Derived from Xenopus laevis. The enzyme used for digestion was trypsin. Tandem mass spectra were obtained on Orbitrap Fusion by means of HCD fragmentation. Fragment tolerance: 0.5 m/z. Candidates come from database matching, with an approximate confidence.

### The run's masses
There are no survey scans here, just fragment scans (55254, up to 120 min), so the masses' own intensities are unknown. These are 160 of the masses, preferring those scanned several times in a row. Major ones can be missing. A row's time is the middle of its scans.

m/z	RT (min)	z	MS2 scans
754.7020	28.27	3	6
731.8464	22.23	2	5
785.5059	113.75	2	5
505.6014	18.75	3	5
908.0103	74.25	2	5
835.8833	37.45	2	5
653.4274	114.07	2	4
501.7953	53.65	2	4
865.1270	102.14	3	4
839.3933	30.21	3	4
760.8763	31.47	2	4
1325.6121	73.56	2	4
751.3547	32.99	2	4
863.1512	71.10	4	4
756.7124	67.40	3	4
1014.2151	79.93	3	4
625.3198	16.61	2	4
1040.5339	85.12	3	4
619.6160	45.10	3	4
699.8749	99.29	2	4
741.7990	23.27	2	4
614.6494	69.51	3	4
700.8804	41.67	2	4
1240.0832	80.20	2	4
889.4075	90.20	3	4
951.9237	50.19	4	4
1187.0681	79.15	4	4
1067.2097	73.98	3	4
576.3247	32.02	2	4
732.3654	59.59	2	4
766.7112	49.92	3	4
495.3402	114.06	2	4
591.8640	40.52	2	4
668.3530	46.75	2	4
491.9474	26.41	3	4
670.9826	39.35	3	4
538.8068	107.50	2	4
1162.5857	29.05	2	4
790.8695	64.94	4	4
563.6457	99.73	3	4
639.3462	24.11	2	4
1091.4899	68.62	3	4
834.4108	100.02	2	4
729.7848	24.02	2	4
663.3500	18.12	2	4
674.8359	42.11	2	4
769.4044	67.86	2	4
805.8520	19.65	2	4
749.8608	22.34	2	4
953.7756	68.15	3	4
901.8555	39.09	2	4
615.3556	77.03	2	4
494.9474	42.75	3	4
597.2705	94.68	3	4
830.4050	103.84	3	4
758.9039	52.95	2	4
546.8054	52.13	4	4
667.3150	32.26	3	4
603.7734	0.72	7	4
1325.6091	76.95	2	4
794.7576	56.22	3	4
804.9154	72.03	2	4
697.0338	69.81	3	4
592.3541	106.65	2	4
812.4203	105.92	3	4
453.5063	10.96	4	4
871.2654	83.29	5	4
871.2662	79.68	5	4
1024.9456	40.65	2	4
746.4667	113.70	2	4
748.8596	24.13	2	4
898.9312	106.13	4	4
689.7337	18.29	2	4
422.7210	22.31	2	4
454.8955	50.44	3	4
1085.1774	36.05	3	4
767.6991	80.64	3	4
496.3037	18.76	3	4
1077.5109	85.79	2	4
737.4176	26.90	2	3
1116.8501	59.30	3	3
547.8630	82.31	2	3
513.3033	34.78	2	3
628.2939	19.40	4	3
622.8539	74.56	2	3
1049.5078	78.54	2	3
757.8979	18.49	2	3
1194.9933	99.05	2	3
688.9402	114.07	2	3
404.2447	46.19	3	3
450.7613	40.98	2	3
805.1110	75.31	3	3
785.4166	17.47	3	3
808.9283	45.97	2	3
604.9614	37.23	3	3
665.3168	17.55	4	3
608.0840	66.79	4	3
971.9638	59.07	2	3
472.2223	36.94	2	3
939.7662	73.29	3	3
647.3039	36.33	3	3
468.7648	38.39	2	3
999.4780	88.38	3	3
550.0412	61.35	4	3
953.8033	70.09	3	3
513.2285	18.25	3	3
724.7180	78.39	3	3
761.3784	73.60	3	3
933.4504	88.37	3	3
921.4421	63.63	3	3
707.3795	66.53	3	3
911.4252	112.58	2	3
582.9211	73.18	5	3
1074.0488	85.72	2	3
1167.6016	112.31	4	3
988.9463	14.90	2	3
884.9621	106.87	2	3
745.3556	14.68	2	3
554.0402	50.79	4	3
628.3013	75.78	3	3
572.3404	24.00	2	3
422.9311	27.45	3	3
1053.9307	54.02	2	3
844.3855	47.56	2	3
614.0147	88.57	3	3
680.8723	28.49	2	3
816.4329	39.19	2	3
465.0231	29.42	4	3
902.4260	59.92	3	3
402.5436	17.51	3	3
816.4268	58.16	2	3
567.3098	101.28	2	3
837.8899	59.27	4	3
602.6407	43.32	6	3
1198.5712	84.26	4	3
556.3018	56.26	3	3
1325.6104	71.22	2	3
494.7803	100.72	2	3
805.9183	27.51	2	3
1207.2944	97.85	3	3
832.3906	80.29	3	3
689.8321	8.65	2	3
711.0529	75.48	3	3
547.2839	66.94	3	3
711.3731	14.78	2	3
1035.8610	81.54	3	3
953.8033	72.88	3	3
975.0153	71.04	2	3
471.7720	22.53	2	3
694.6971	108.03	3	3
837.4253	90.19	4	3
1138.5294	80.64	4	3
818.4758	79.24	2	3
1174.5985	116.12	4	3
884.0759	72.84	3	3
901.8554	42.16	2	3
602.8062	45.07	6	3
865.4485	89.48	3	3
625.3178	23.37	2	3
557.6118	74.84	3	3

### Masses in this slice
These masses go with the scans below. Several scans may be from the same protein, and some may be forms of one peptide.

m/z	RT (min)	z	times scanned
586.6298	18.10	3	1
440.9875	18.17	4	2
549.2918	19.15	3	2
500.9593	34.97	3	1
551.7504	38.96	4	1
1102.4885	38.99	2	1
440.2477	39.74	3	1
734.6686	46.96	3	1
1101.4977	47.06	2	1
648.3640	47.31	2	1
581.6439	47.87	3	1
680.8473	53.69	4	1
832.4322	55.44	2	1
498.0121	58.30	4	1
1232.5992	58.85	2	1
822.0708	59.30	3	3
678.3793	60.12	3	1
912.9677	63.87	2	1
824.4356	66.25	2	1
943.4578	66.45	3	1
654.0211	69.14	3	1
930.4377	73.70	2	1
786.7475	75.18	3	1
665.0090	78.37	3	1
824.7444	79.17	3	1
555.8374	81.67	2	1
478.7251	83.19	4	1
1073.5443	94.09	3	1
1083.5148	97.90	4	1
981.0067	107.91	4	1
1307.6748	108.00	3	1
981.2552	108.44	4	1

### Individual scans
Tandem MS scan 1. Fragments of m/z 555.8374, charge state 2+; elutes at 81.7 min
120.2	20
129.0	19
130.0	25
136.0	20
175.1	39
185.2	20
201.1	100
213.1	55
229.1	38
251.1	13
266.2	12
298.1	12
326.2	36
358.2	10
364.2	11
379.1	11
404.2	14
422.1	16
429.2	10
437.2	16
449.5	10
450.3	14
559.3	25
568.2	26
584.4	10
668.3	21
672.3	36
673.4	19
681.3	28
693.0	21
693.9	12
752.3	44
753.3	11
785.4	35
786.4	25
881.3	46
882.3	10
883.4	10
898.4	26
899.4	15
Call: (+42.01)-AVLLLHQFK
Match confidence: near certain, 99%
From: Glycolipid transfer protein B (gltp-b, Q6NU44)
Assigned peaks:
- imm F, 120.2
- y1-H2O, 129.0
- y1-NH3, 130.0
- a2, 185.2
- b2, 213.1
- a3, 298.1
- b3, 326.2
- y3-H2O, 404.2
- y3, 422.1
- y4, 559.3
- y5, 672.3
- y5 isotope, 673.4
- y6, 785.4
- y7, 898.4
- y7 isotope, 899.4

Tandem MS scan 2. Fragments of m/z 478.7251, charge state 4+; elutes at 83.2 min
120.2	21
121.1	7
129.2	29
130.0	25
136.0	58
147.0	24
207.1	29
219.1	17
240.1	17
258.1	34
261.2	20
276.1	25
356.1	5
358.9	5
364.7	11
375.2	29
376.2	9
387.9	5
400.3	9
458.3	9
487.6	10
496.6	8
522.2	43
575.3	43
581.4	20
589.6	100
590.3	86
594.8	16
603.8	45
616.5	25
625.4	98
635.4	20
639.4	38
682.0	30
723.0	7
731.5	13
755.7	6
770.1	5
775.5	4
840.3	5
Call: TRQEMEDVCGLTVSESK
Match confidence: very likely, 90%
From: Uncharacterized protein (XELAEV_18040122mg, A0A974H8L8)
Assigned peaks:
- y1-H2O, 129.2
- y1, 147.0
- b2-H2O, 240.1
- b2, 258.1
- b10++, 575.3
- b13-H2O++, 723.0
- b15++, 840.3

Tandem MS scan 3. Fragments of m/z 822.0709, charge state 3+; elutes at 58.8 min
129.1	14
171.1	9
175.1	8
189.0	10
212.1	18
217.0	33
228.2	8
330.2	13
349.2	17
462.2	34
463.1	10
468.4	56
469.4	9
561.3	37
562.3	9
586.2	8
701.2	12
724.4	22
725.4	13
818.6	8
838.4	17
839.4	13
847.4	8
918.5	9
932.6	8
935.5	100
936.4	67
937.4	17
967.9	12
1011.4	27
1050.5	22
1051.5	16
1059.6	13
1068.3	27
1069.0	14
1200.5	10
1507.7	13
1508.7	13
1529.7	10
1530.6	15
Call: TDINSANLKGGDDLDPNYVLSSR
Match confidence: near certain, 99%
From: creatine kinase (ckb.L, A0A974C888)
Assigned peaks:
- y1, 175.1
- a2, 189.0
- b2, 217.0
- b3, 330.2
- y3, 349.2
- y4, 462.2
- y4 isotope, 463.1
- y8++, 468.4
- y5, 561.3
- y5 isotope, 562.3
- y6, 724.4
- y6 isotope, 725.4
- y15++, 818.6
- y7, 838.4
- y8-NH3, 918.5
- y8, 935.5
- y8 isotope, 936.4
- y18++, 967.9
- y19++, 1011.4
- y9, 1050.5
- y9 isotope, 1051.5
- y20++, 1068.3
- y14, 1507.7
- y14 isotope, 1508.7
- b15, 1529.7

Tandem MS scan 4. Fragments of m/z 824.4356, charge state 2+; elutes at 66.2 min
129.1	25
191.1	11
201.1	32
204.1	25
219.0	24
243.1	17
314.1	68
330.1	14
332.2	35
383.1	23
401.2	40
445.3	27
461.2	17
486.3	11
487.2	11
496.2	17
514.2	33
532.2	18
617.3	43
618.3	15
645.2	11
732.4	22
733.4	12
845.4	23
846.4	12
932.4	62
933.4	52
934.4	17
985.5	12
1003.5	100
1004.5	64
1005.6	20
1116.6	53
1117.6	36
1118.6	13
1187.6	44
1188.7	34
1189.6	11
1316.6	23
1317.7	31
Call: MSIEALASLDGDLKGK
Match confidence: near certain, 99%
From: creatine kinase (ckb.L, A0A974C888)
Assigned peaks:
- y1-H2O, 129.1
- a2, 191.1
- y2, 204.1
- b2, 219.0
- b3-H2O or y3-H2O, 314.1
- y3, 332.2
- y4, 445.3
- b4, 461.2
- b5-H2O, 514.2
- b5, 532.2
- y6, 617.3
- y6 isotope, 618.3
- b6, 645.2
- y7, 732.4
- y7 isotope, 733.4
- y8, 845.4
- y8 isotope, 846.4
- y9, 932.4
- y10-H2O, 985.5
- y10, 1003.5
- y10 isotope, 1004.5
- y11, 1116.6
- y11 isotope, 1117.6
- y12, 1187.6
- y12 isotope, 1188.7
- y13, 1316.6

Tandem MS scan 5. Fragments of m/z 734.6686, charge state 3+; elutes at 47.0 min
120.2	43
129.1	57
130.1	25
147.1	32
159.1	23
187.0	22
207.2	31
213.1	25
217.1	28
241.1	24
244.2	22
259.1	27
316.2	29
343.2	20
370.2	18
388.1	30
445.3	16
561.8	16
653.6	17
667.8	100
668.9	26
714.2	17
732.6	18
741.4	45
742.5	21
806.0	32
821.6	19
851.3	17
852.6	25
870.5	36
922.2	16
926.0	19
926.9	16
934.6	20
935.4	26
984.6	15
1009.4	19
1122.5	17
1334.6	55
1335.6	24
Call: FSVEEEFPDLSAHNNHMAK
Match confidence: near certain, 99%
From: a variant or close relative of creatine kinase (ckb.L, A0A974C888)
Assigned peaks:
- imm F, 120.2
- y1-H2O, 129.1
- y1, 147.1
- a2, 207.2
- b2-H2O, 217.1
- b3-H2O, 316.2
- b4-H2O, 445.3
- y10++, 561.8
- y12++, 667.8
- y6, 714.2
- y13++, 741.4
- y14++, 806.0
- y7, 851.3
- y15++, 870.5
- y8, 922.2
- y16-H2O++, 926.0
- y16++, 935.4
- y9, 1009.4
- y10, 1122.5
- y12, 1334.6
- y12 isotope, 1335.6

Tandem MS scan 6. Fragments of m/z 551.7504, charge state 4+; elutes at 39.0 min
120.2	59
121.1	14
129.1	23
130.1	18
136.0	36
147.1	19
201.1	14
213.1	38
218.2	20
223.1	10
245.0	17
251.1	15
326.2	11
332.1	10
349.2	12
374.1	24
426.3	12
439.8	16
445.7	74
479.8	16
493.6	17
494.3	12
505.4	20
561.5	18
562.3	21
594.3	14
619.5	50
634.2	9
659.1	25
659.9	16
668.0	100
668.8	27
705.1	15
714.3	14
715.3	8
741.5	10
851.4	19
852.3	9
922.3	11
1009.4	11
Call: YSVDEEFPDLSAHNNHMAK
Match confidence: near certain, 99%
From: creatine kinase (ckb.L, A0A974C888)
Assigned peaks:
- imm F, 120.2
- y1-H2O, 129.1
- imm Y, 136.0
- y1, 147.1
- y2-NH3, 201.1
- y2, 218.2
- a2, 223.1
- b2, 251.1
- b3-H2O or y3-NH3, 332.1
- y3, 349.2
- y7++, 426.3
- y12+++, 445.7
- y9++, 505.4
- y10++, 562.3
- b5, 594.3
- y11++, 619.5
- y12++, 668.0
- y6, 714.3
- y6 isotope, 715.3
- y13++, 741.5
- y7, 851.4
- y8, 922.3
- y9, 1009.4

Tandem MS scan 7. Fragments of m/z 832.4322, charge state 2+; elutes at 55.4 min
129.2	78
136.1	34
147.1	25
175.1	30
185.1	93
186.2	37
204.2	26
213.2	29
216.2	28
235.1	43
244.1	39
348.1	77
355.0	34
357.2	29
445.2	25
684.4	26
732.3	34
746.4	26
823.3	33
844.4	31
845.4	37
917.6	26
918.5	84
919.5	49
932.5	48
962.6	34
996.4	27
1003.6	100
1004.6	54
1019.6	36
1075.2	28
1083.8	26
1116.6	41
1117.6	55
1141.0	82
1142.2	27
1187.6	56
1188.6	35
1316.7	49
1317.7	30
Compared with scan 4, this peptide measures about 15.99 Da heavier. Shared peaks include scan 4's y2, y4, y8, y9, y10, y11, y12 and y13. Moved by the same mass: scan 4's b2 to 235.1.
Call: M(+15.99)SIEALASLDGDLKGK
Match confidence: near certain, 99%
From: creatine kinase (ckb.L, A0A974C888)
Assigned peaks:
- y1-H2O, 129.2
- y1, 147.1
- y2, 204.2
- b2, 235.1
- b3, 348.1
- y4, 445.2
- b7 or y7, 732.3
- parent-H2O++, 823.3
- y8, 845.4
- y9, 932.5
- y10, 1003.6
- y10 isotope, 1004.6
- y11, 1116.6
- y12, 1187.6
- y12 isotope, 1188.6
- y13, 1316.7
- y13 isotope, 1317.7

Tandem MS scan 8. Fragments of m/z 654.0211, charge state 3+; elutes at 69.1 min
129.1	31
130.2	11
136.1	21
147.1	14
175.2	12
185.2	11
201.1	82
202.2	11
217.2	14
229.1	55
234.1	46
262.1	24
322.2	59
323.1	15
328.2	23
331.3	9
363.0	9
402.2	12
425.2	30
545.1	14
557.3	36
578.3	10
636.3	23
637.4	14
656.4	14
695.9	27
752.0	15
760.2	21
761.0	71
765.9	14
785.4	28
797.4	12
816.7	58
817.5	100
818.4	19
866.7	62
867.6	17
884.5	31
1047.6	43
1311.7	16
Call: no reliable match

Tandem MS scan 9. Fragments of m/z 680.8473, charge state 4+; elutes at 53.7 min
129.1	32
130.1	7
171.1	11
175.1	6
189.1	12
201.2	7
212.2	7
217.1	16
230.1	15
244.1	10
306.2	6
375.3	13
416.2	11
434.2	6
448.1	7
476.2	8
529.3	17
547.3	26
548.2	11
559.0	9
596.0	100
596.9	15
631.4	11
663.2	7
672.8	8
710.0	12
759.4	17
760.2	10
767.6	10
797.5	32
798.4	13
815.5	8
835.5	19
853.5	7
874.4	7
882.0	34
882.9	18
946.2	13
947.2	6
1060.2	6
Call: TDINSANLKGGDDLDPNYVLSSRVR with an M+1 precursor
Match confidence: very likely, 90%
From: creatine kinase (ckb.L, A0A974C888)
Assigned peaks:
- y1, 175.1
- a2, 189.1
- b2, 217.1
- a4, 416.2
- y9++, 547.3
- y10++, 596.0
- y17+++, 631.4
- y12++, 710.0
- y13++, 767.6
- y22+++, 797.5
- y23+++, 835.5
- y15++, 853.5
- y16++, 882.0
- y17++, 946.2

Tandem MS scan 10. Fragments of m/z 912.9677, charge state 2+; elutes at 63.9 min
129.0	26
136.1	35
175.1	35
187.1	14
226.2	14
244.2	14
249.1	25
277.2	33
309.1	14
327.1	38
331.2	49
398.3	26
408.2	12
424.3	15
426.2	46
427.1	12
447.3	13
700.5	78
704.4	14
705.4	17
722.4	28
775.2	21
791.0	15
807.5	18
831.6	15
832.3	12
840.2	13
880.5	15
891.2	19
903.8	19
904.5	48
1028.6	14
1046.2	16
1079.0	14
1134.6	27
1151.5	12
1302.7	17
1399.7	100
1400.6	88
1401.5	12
Call: TPQVPPAQQMLNFPEK
Match confidence: very likely, 90%
From: SWI/SNF related, matrix associated, actin dependent regulator of chromatin, subfamily c, member 1 L homeolog (smarcc1.L, Q7ZY22)
Assigned peaks:
- y1-H2O, 129.0
- b3-H2O, 309.1
- b3, 327.1
- a4, 398.3
- b4-H2O, 408.2
- b4, 426.2
- b4 isotope, 427.1
- y12++, 700.5
- parent-H2O++, 903.8
- y9, 1134.6
- y11, 1302.7
- y12, 1399.7
- y12 isotope, 1400.6

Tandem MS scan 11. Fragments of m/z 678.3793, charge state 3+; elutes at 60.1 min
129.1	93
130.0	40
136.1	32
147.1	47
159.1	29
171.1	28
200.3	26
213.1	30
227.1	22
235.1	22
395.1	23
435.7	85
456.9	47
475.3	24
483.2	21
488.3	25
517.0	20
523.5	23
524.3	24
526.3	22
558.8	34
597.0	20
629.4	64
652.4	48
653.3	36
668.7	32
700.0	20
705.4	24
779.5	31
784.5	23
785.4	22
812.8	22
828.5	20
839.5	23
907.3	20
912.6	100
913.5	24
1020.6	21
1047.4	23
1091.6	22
Call: AKTPAPEPDLTPNSLQLLK
Match confidence: very likely, 90%
From: Developmental pluripotency associated 2 L homeolog isoform X1 (dppa2.L, A0A8J0U3V4)
Assigned peaks:
- y1-H2O, 129.1
- y1, 147.1
- b2, 200.3
- b5++, 235.1
- y8++, 456.9
- b9, 907.3
- y8, 912.6
- y8 isotope, 913.5
- b10, 1020.6

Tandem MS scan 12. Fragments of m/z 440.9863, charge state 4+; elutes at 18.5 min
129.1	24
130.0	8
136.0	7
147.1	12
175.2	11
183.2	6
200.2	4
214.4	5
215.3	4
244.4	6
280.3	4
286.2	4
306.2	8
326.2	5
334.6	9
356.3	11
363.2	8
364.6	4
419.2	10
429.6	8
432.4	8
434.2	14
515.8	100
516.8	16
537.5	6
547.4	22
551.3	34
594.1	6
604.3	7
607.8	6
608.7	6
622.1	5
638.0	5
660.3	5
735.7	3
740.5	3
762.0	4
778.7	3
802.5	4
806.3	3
Call: RGERPDFGDAIIMRK
Match confidence: near certain, 98%
From: Developmentally-regulated GTP-binding protein 2 (drg2.S, Q76FS4)
Assigned peaks:
- a1 or y1-H2O, 129.1
- y1, 147.1
- y2-NH3, 286.2
- b3-NH3, 326.2
- b6++, 356.3
- b7++, 429.6
- y3, 434.2
- b9++, 515.8
- y4, 547.4
- b10++, 551.3
- b11++, 607.8
- y5, 660.3

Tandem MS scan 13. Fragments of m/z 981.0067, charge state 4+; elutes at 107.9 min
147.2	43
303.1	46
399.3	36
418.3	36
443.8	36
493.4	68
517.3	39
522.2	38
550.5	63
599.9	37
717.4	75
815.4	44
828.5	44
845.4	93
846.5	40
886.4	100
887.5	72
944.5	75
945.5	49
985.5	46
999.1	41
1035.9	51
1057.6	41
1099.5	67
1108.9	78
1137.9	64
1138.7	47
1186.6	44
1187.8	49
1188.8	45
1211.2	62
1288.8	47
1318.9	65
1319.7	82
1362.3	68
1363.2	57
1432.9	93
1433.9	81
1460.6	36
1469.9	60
Call: RGTGGVDTAAVGGVFDVSNADRLGFSEVELVQTVVDGVK
Match confidence: near certain, 99%
From: a variant or close relative of creatine kinase (ckb.L, A0A974C888)
Assigned peaks:
- y1, 147.2
- y3, 303.1
- y4, 418.3
- b10++, 443.8
- b11++, 493.4
- y5, 517.3
- b12++, 522.2
- b13++, 550.5
- b14++, 599.9
- y7, 717.4
- b9, 815.4
- y8, 845.4
- y8 isotope, 846.5
- b10, 886.4
- b10 isotope, 887.5
- y9, 944.5
- y9 isotope, 945.5
- b11, 985.5
- y10, 1057.6
- b13, 1099.5
- b23++, 1108.9
- y21++, 1137.9
- y11, 1186.6
- y24++, 1288.8
- b27++, 1318.9
- y25++, 1362.3
- b29++, 1432.9
- b16, 1460.6

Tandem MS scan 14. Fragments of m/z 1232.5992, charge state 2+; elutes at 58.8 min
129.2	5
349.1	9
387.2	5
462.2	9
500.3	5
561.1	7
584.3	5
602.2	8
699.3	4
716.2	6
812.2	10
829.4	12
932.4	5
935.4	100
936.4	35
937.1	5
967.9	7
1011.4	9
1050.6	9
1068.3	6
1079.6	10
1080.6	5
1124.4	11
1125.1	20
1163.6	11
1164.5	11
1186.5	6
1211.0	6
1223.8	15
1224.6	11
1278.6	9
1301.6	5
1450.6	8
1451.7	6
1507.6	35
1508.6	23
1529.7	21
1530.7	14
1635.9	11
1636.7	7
Same neutral mass as scan 3, at another charge and at about the same time. Recurring here: scan 3's y3, y4, y5, y8, y9, y14, y19++ and y20++.
Call: TDINSANLKGGDDLDPNYVLSSR
Match confidence: near certain, 99%
From: creatine kinase (ckb.L, A0A974C888)
Assigned peaks:
- y3, 349.1
- y4, 462.2
- y5, 561.1
- b6-H2O, 584.3
- b6, 602.2
- b7-NH3, 699.3
- b7, 716.2
- b8-NH3, 812.2
- b8, 829.4
- y8, 935.4
- y8 isotope, 936.4
- y19++, 1011.4
- y9, 1050.6
- y20++, 1068.3
- y21++, 1124.4
- y10, 1163.6
- b12, 1186.5
- parent-H2O++, 1223.8
- y11, 1278.6
- b13, 1301.6
- y13, 1450.6
- y13 isotope, 1451.7
- y14, 1507.6
- y14 isotope, 1508.6
- b15, 1529.7
- b15 isotope, 1530.7
- y15, 1635.9
- y15 isotope, 1636.7

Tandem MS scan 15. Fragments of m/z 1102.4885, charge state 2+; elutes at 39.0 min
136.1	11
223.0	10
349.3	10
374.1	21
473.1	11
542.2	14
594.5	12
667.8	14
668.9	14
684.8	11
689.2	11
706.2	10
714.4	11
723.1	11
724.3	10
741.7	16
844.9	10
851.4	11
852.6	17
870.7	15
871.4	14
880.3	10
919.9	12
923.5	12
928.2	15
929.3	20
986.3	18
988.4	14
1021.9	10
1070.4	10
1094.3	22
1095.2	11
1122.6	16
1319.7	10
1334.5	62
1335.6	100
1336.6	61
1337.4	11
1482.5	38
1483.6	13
The same neutral mass as scan 6, at another charge and at about the same time. Recurring here: that scan's b5, y3, y6, y7, y12++ and y13++.
Call: YSVDEEFPDLSAHNNHMAK
Match confidence: very likely, 90%
From: creatine kinase (ckb.L, A0A974C888)
Assigned peaks:
- y3, 349.3
- b5, 594.5
- y12++, 667.8
- y6, 714.4
- y13++, 741.7
- y7, 851.4
- b7-H2O, 852.6
- b7 or y15++, 870.7
- y16++, 928.2
- y10, 1122.6
- y12, 1334.5
- b12-H2O, 1335.6
- b12-H2O isotope, 1336.6

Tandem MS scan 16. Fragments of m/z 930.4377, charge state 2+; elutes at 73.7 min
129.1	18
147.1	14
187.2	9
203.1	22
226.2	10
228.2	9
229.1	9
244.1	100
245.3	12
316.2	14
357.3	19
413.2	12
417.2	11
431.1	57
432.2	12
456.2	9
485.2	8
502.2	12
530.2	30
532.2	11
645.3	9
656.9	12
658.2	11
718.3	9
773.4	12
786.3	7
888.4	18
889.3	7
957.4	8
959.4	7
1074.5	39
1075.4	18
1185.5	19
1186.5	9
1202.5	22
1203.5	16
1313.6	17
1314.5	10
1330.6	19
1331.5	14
Call: SDLDVQQWDSDDVIPK
Match confidence: near certain, 99%
From: Glyoxylate reductase/hydroxypyruvate reductase (LOC398508, Q6NTT1)
Assigned peaks:
- y1-H2O, 129.1
- y1, 147.1
- b2, 203.1
- y2-H2O, 226.2
- y2, 244.1
- b3, 316.2
- y3, 357.3
- b4-H2O, 413.2
- b4, 431.1
- b4 isotope, 432.2
- y4, 456.2
- a5, 502.2
- b5, 530.2
- y11-H2O++, 656.9
- b6, 658.2
- y7, 773.4
- b7, 786.3
- y8, 888.4
- y8 isotope, 889.3
- y9, 1074.5
- y9 isotope, 1075.4
- y10-NH3, 1185.5
- y10-NH3 isotope, 1186.5
- y10, 1202.5
- y10 isotope, 1203.5
- y11-NH3, 1313.6
- y11-NH3 isotope, 1314.5
- y11, 1330.6
- y11 isotope, 1331.5

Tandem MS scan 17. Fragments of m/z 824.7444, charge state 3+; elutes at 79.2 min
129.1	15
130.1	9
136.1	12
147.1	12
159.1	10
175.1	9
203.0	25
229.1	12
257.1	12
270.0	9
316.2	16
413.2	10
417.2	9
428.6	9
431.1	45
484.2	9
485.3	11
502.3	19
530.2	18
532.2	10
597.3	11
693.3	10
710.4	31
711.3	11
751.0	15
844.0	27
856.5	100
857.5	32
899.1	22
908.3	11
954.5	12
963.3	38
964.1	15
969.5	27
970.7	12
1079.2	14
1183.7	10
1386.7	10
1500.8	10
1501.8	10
Compared with scan 16, the neutral mass is about 612.35 Da heavier. Recurring here: scan 16's b2, b4, b5 and y1. Shifted by that mass: that scan's y2 to 856.5 (y7 here), y3 to 969.5 (y8 here), y8 to 1500.8 (y13 here).
Call: SDLDVQQWDSDDVIPKEELLK
Match confidence: near certain, 99%
From: Glyoxylate reductase/hydroxypyruvate reductase (LOC398508, Q6NTT1)
Assigned peaks:
- y1-H2O, 129.1
- y1, 147.1
- imm W, 159.1
- a2, 175.1
- b2, 203.0
- b3 or y5++, 316.2
- b4-H2O, 413.2
- y7++, 428.6
- b4, 431.1
- y4-H2O, 484.2
- y4-NH3 or y8++, 485.3
- y4, 502.3
- b5, 530.2
- y12++, 693.3
- y13++, 751.0
- y14++, 844.0
- y7, 856.5
- y15-H2O++, 899.1
- y15++, 908.3
- b8-H2O, 954.5
- y16-H2O++ or y16-NH3++, 963.3
- y8, 969.5
- y8 isotope, 970.7
- y18++, 1079.2
- y10, 1183.7
- y13, 1500.8
- y13 isotope, 1501.8

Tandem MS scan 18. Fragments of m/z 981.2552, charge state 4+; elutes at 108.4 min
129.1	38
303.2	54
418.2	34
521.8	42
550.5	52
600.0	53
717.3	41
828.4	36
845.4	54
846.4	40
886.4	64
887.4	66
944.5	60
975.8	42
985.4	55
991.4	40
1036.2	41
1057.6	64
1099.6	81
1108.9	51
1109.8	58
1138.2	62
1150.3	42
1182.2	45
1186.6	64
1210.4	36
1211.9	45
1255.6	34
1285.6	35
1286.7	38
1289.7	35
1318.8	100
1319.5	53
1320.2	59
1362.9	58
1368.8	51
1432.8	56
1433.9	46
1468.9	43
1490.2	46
Call: RGTGGVDTAAVGGVFDVSNADRLGFSEVELVQTVVDGVK with an M+1 precursor
Match confidence: toss-up, 40%
From: a variant or close relative of creatine kinase (ckb.L, A0A974C888), if the peptide is right
Assigned peaks:
- a1 or y1-H2O, 129.1
- y3, 303.2
- y4, 418.2
- b12++, 521.8
- b13++, 550.5
- b14++, 600.0
- y7, 717.3
- y8, 845.4
- b10, 886.4
- y9, 944.5
- b11, 985.4
- y30+++, 1036.2
- y10, 1057.6
- b13, 1099.6
- b23++, 1108.9
- y21++, 1138.2
- y11, 1186.6
- b25++, 1210.4
- y38+++, 1255.6
- y12, 1285.6
- b27++, 1318.8
- b29++, 1432.8
- y28++, 1468.9

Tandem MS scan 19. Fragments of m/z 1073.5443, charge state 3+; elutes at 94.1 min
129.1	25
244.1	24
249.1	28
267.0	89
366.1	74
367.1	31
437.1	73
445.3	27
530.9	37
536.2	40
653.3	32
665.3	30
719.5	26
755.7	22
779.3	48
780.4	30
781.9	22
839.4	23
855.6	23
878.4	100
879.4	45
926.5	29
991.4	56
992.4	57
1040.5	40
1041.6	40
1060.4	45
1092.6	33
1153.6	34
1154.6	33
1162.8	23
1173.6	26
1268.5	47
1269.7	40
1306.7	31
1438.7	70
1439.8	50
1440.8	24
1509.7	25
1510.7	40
Call: (+42.01)-SHVAVENVLSLDQQFAGLDLNSADAHGAGIK
Match confidence: near certain, 99%
From: a variant or close relative of Putative ATP-dependent RNA helicase an3 (an3, P24346)
Assigned peaks:
- y1-H2O, 129.1
- b2-H2O, 249.1
- b2, 267.0
- b3, 366.1
- b4, 437.1
- y5, 445.3
- b5, 536.2
- y7, 653.3
- b6, 665.3
- y15++, 719.5
- y16++, 755.7
- b7, 779.3
- b7 isotope, 780.4
- b14++, 781.9
- y9, 839.4
- b15++, 855.6
- b8, 878.4
- b8 isotope, 879.4
- y10, 926.5
- b9, 991.4
- y11, 1040.5
- b10-H2O, 1060.4
- y12, 1153.6
- y23-NH3++, 1162.8
- b11-H2O, 1173.6
- y13, 1268.5
- y13 isotope, 1269.7
- b12, 1306.7
- y15, 1438.7
- y15 isotope, 1439.8
- y16, 1509.7

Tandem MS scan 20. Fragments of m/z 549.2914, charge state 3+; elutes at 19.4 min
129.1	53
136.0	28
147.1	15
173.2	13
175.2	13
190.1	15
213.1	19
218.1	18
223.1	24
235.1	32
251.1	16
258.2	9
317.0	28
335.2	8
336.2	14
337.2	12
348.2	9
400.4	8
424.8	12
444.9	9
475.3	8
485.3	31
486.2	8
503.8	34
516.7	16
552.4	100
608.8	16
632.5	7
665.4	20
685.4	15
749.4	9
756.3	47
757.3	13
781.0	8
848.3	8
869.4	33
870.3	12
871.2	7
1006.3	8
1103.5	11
Call: NCVILPHIGSATHGAR
Match confidence: near certain, 99%
From: Glyoxylate reductase/hydroxypyruvate reductase (LOC398508, Q6NTT1)
Assigned peaks:
- y1, 175.2
- a2, 190.1
- b2, 218.1
- b3, 317.0
- y10+++, 336.2
- y10++, 503.8
- y11++, 552.4
- y12++, 608.8
- y13++, 665.4
- a7, 749.4
- y8, 756.3
- y8 isotope, 757.3
- y9, 869.4
- y9 isotope, 870.3
- y10, 1006.3
- y11, 1103.5

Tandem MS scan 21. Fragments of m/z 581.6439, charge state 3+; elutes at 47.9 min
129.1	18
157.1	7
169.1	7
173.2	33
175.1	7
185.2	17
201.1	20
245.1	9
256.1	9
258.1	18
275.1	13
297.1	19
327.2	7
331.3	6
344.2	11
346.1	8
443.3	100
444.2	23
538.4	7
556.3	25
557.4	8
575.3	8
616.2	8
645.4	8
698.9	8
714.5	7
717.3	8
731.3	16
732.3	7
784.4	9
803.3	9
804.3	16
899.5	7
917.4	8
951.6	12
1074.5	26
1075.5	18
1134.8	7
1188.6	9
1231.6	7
Call: SLEKGESIDDLIPAQK
Match confidence: near certain, 99%
From: creatine kinase (ckb.L, A0A974C888)
Assigned peaks:
- y1-H2O, 129.1
- a2, 173.2
- b2, 201.1
- y2-NH3 or b5++, 258.1
- y2, 275.1
- y3, 346.1
- y4, 443.3
- y4 isotope, 444.2
- y5, 556.3
- y5 isotope, 557.4
- b7, 731.3
- b7 isotope, 732.3
- y7, 784.4
- y8, 899.5
- b10, 1074.5
- b10 isotope, 1075.5

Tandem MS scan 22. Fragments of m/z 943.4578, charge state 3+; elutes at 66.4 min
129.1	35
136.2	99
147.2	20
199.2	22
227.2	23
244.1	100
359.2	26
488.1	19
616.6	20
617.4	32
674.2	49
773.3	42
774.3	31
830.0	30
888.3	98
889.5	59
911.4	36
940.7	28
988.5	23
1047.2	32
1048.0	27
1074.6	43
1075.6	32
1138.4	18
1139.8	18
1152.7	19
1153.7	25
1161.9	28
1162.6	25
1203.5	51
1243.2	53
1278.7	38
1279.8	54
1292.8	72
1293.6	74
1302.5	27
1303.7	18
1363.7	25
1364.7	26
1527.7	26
Call: ILSVSQHPDADSLYVESVDVGEESPR
Match confidence: very likely, 90%
From: Tyrosine--tRNA ligase (yars1.L, A0A1L8HFS5)
Assigned peaks:
- imm Y, 136.2
- a2, 199.2
- b2, 227.2
- y3, 359.2
- y4, 488.1
- y5, 617.4
- y6, 674.2
- y7, 773.3
- y8, 888.3
- y8 isotope, 889.5
- y10, 1074.6
- y10 isotope, 1075.6
- b22-H2O++, 1161.9
- y11, 1203.5
- y12, 1302.5
- y12 isotope, 1303.7
- b13, 1363.7
- b13 isotope, 1364.7

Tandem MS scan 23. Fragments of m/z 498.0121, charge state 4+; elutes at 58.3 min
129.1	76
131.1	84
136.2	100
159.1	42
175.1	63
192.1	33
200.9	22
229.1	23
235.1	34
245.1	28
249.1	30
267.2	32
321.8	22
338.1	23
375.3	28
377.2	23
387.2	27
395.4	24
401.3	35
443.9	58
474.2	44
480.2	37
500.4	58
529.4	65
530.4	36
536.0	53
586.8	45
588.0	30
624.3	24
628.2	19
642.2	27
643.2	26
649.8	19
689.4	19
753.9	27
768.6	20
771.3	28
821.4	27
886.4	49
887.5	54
Call: SAEHYTETALDEIKLLR
Match confidence: near certain, 99%
From: non-specific serine/threonine protein kinase (srpk1.S, A0A8J1MBC9)
Assigned peaks:
- a2, 131.1
- imm Y, 136.2
- b2, 159.1
- y1, 175.1
- y5++, 321.8
- y3, 401.3
- y7++, 443.9
- y8++, 500.4
- y4, 529.4
- y9++, 536.0
- y10++, 586.8
- y5-H2O, 624.3
- y5, 642.2
- b6, 689.4
- y6, 771.3
- y7, 886.4

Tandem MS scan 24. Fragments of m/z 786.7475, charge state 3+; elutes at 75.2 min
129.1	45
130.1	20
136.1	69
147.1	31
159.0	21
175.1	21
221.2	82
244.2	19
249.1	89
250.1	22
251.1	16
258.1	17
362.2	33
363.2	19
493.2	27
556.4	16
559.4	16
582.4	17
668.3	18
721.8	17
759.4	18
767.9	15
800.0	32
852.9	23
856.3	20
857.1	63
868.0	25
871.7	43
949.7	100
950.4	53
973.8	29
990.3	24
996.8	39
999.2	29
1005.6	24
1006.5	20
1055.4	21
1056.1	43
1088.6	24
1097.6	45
Call: TFLVWINEEDHLRVISMQK
Match confidence: very likely, 90%
From: creatine kinase (ckb.L, A0A974C888)
Assigned peaks:
- y1-H2O, 129.1
- y1, 147.1
- imm W, 159.0
- a2, 221.2
- b2, 249.1
- y2-NH3, 258.1
- b3, 362.2
- y4, 493.2
- y9++, 556.4
- y13++, 800.0
- y14++ or b7-H2O, 856.3
- b14-H2O++, 868.0
- y15++, 949.7
- y16++, 999.2
- y17++, 1055.4
- b18-H2O++, 1097.6

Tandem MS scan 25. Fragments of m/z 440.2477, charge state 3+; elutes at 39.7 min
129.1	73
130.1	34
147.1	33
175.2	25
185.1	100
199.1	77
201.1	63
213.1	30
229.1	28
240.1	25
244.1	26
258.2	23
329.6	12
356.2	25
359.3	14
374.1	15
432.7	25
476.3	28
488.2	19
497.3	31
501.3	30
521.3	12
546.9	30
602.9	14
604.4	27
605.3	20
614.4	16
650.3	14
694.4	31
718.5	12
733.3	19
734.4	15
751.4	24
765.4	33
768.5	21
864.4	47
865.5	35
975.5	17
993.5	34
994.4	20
Call: LLVEMEKSLEK
Match confidence: near certain, 99%
From: creatine kinase (ckb.L, A0A974C888)
Assigned peaks:
- y1-H2O, 129.1
- y1, 147.1
- a2, 199.1
- y2-H2O, 258.2
- y7++, 432.7
- y4, 476.3
- y8-H2O++, 488.2
- y8++, 497.3
- y9++, 546.9
- y5, 604.4
- y6, 733.3
- y7, 864.4
- y8-H2O, 975.5
- y8, 993.5
- y8 isotope, 994.4

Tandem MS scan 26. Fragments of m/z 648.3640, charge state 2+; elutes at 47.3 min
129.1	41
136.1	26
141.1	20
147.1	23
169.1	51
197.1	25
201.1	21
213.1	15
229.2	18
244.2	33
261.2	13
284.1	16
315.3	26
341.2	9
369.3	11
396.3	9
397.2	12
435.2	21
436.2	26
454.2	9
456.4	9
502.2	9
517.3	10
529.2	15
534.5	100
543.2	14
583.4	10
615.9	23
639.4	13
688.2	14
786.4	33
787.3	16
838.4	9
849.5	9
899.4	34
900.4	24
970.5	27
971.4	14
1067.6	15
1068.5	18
Call: LDPAIEQTIAPK
Match confidence: near certain, 99%
From: MGC53679 protein (sart1.S, Q7ZYC1)
Assigned peaks:
- y1-H2O, 129.1
- y1, 147.1
- a2, 201.1
- b2, 229.2
- y2, 244.2
- y3, 315.3
- a4, 369.3
- b4, 397.2
- y5, 529.2
- y10++, 534.5
- y7, 786.4
- y7 isotope, 787.3
- y8, 899.4
- y8 isotope, 900.4
- y9, 970.5
- y9 isotope, 971.4
- y10, 1067.6

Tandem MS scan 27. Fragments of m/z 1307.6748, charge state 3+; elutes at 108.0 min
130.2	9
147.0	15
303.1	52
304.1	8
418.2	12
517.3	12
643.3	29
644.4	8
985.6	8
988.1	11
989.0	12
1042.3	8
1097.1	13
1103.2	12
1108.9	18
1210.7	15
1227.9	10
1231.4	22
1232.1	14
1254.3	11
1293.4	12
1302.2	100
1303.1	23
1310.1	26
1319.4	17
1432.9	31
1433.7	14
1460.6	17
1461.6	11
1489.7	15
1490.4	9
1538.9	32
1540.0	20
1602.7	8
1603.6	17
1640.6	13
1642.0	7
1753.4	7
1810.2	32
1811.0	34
Same neutral mass as scan 13, in a different charge state and at about the same time. Shared peaks include that scan's b11, b16, b23++, b29++, y1, y3, y4 and y5.
Call: RGTGGVDTAAVGGVFDVSNADRLGFSEVELVQTVVDGVK
Match confidence: very likely, 90%
From: a variant or close relative of creatine kinase (ckb.L, A0A974C888)
Assigned peaks:
- y1, 147.0
- y3, 303.1
- y4, 418.2
- y5, 517.3
- b7 or y12++, 643.3
- b11, 985.6
- y18++, 988.1
- b23++, 1108.9
- b25++, 1210.7
- y23++, 1231.4
- b26++, 1254.3
- b27-NH3++ or b27-H2O++, 1310.1
- b29++, 1432.9
- b16, 1460.6
- b16 isotope, 1461.6
- b30++, 1489.7
- b31++, 1538.9
- b32++, 1602.7
- b36++, 1810.2

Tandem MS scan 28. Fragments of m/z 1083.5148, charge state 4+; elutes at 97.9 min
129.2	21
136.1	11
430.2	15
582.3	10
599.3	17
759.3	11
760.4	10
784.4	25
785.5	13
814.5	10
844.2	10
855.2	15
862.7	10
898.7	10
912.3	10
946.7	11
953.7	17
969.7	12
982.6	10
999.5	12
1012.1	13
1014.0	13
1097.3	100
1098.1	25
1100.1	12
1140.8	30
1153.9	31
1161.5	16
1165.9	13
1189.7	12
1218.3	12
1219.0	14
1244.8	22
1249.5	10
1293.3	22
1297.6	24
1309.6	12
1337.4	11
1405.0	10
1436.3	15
Call: QVQVHWGYYPDSYDTWIPASDLDADVEDAPIPEKPWK
Match confidence: very likely, 90%
From: a variant or close relative of SWI/SNF related, matrix associated, actin dependent regulator of chromatin, subfamily c, member 1 L homeolog (smarcc1.L, Q7ZY22)
Assigned peaks:
- y1-H2O, 129.2
- imm Y, 136.1
- y3, 430.2
- y6, 784.4
- y6 isotope, 785.5
- y17++, 969.7
- y20++, 1097.3
- b19++ or y21++, 1153.9
- b9, 1161.5
- y33+++, 1293.3
- y23++, 1297.6
- y11, 1309.6
- b24++, 1405.0
- y25++, 1436.3

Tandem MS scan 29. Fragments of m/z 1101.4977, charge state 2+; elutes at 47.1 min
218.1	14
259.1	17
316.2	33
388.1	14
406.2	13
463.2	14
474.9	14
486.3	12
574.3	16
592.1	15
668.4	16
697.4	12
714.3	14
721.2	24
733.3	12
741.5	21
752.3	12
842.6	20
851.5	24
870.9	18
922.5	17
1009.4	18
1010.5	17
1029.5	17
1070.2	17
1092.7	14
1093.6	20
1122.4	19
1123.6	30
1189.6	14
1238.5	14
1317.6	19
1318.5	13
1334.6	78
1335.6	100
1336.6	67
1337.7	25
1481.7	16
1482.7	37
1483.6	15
Same neutral mass as scan 5, at another charge and at about the same time. Recurring here: scan 5's y6, y7, y8, y9, y10, y12 and y13++.
Call: FSVEEEFPDLSAHNNHMAK
Match confidence: near certain, 99%
From: a variant or close relative of creatine kinase (ckb.L, A0A974C888)
Assigned peaks:
- y2, 218.1
- b3-H2O, 316.2
- b4, 463.2
- y4, 486.3
- b5-H2O, 574.3
- b5, 592.1
- y6-NH3, 697.4
- y6, 714.3
- b6, 721.2
- y13++, 741.5
- y7, 851.5
- y8, 922.5
- y9, 1009.4
- parent-H2O++, 1092.7
- y10, 1122.4
- y12-NH3, 1317.6
- y12-NH3 isotope, 1318.5
- y12, 1334.6
- y13, 1481.7

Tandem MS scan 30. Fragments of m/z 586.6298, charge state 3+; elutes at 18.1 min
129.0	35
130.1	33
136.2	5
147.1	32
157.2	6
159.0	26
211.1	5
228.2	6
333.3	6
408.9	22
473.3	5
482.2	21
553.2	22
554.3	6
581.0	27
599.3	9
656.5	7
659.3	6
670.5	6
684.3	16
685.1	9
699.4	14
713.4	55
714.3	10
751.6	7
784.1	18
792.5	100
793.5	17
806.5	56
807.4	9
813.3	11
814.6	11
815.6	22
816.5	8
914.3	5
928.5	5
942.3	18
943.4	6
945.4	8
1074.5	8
Call: RVPEAMEEVRNGGWK
Match confidence: near certain, 99%
From: Glyoxylate reductase/hydroxypyruvate reductase (LOC398508, Q6NTT1)
Assigned peaks:
- a1 or y1-H2O, 129.0
- y1, 147.1
- imm W, 159.0
- a2, 228.2
- y2, 333.3
- y7++, 408.9
- y8++, 473.3
- b4, 482.2
- b5, 553.2
- b5 isotope, 554.3
- b10++, 599.3
- b11++, 656.5
- b6, 684.3
- b6 isotope, 685.1
- b13++, 713.4
- y14-H2O++, 792.5
- b14++, 806.5
- b7, 813.3
- y8-NH3, 928.5
- b8, 942.3
- b8 isotope, 943.4
- y8, 945.4
- y9, 1074.5

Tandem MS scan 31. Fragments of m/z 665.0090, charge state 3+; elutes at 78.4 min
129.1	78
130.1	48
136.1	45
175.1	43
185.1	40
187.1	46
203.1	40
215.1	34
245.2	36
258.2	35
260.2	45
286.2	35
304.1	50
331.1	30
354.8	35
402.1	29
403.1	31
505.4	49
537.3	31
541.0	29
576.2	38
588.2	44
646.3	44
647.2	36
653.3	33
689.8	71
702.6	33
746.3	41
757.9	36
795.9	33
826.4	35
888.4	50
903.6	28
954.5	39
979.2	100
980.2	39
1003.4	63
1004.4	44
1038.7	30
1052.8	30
Call: TSDVVIMMLDATKGEVQR
Match confidence: near certain, 99%
From: Developmentally-regulated GTP-binding protein 2 (drg2.S, Q76FS4)
Assigned peaks:
- y1, 175.1
- b3, 304.1
- y3, 402.1
- b4, 403.1
- y5, 588.2
- y12++, 689.8
- b7 or y13++, 746.3
- y14++, 795.9
- y8, 888.4
- y9, 1003.4
- y9 isotope, 1004.4

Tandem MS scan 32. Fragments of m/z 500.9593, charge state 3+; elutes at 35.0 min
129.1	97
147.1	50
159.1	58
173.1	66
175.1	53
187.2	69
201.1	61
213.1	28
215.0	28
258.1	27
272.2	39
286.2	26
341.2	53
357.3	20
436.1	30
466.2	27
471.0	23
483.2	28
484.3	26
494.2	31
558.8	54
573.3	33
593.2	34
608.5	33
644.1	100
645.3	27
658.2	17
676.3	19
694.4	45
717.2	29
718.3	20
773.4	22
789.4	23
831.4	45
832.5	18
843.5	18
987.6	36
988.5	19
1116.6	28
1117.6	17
Call: ITAVEGVLKENVTK
Match confidence: near certain, 99%
From: Enhancer of mRNA-decapping protein 4 (edc4.S, A0A8J0V5Y7)
Assigned peaks:
- y1-H2O, 129.1
- y1, 147.1
- a2, 187.2
- b2, 215.0
- a3, 258.1
- b3, 286.2
- a4, 357.3
- y8++, 466.2
- y9++, 494.2
- y10++, 558.8
- y11++, 608.5
- y12++, 644.1
- y13++, 694.4
- y7, 831.4
- y7 isotope, 832.5
- y9, 987.6
- y9 isotope, 988.5
- y10, 1116.6
- y10 isotope, 1117.6

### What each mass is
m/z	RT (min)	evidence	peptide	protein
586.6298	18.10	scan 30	RVPEAMEEVRNGGWK	Glyoxylate reductase/hydroxypyruvate reductase (Q6NTT1)
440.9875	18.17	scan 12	RGERPDFGDAIIMRK	drg2.S
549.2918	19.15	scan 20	NCVILPHIGSATHGAR	Glyoxylate reductase/hydroxypyruvate reductase (Q6NTT1)
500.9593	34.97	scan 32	ITAVEGVLKENVTK	edc4.S
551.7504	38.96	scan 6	YSVDEEFPDLSAHNNHMAK	ckb.L
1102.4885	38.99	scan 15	YSVDEEFPDLSAHNNHMAK	ckb.L
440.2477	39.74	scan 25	LLVEMEKSLEK	ckb.L
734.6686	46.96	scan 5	FSVEEEFPDLSAHNNHMAK	a variant or close relative of ckb.L
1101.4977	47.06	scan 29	FSVEEEFPDLSAHNNHMAK	a variant or close relative of ckb.L
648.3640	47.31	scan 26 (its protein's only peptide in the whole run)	LDPAIEQTIAPK	sart1.S (rests on one peptide)
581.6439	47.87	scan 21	SLEKGESIDDLIPAQK	ckb.L
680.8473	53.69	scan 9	TDINSANLKGGDDLDPNYVLSSRVR with an M+1 precursor	ckb.L
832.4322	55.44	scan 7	M(+15.99)SIEALASLDGDLKGK	ckb.L
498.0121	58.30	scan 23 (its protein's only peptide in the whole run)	SAEHYTETALDEIKLLR	srpk1.S (rests on one peptide)
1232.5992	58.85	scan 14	TDINSANLKGGDDLDPNYVLSSR	ckb.L
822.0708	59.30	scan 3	TDINSANLKGGDDLDPNYVLSSR	ckb.L
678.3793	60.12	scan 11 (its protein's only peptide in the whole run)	AKTPAPEPDLTPNSLQLLK	dppa2.L (rests on one peptide)
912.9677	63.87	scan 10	TPQVPPAQQMLNFPEK	smarcc1.L
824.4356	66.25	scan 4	MSIEALASLDGDLKGK	ckb.L
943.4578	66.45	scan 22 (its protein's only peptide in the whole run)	ILSVSQHPDADSLYVESVDVGEESPR	yars1.L (rests on one peptide)
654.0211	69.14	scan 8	unknown	-
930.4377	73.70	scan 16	SDLDVQQWDSDDVIPK	Glyoxylate reductase/hydroxypyruvate reductase (Q6NTT1)
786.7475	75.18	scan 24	TFLVWINEEDHLRVISMQK	ckb.L
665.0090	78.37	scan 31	TSDVVIMMLDATKGEVQR	drg2.S
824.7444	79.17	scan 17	SDLDVQQWDSDDVIPKEELLK	Glyoxylate reductase/hydroxypyruvate reductase (Q6NTT1)
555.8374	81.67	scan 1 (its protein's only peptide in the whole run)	(+42.01)-AVLLLHQFK	gltp-b (rests on one peptide)
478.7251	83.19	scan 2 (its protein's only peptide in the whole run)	TRQEMEDVCGLTVSESK	Uncharacterized protein (A0A974H8L8) (rests on one peptide)
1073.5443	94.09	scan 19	(+42.01)-SHVAVENVLSLDQQFAGLDLNSADAHGAGIK	a variant or close relative of an3
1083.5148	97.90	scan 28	QVQVHWGYYPDSYDTWIPASDLDADVEDAPIPEKPWK	a variant or close relative of smarcc1.L
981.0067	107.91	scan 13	RGTGGVDTAAVGGVFDVSNADRLGFSEVELVQTVVDGVK	a variant or close relative of ckb.L
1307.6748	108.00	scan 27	RGTGGVDTAAVGGVFDVSNADRLGFSEVELVQTVVDGVK	a variant or close relative of ckb.L
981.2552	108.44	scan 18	RGTGGVDTAAVGGVFDVSNADRLGFSEVELVQTVVDGVK with an M+1 precursor (only a guess)	a variant or close relative of ckb.L, if the peptide is right

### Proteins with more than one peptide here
- Scans 3, 4, 5, 6, 7, 9, 13, 14, 15, 21, 24, 25, 27 and 29: 9 peptides of creatine kinase (ckb.L, A0A974C888) or of its close relatives. Scan 18 may belong here too.
- Scans 10 and 28: 2 peptides of SWI/SNF related, matrix associated, actin dependent regulator of chromatin, subfamily c, member 1 L homeolog (smarcc1.L, Q7ZY22) or of its close relatives.
- Scans 12 and 31: 2 peptides of Developmentally-regulated GTP-binding protein 2 (drg2.S, Q76FS4). These scans cover residues 139-156 and 297-311 of its 364 residues.
- Scans 16, 17, 20 and 30: 4 peptides of Glyoxylate reductase/hydroxypyruvate reductase (LOC398508, Q6NTT1). These scans cover residues 42-62, 140-154 and 302-317 of its 343 residues.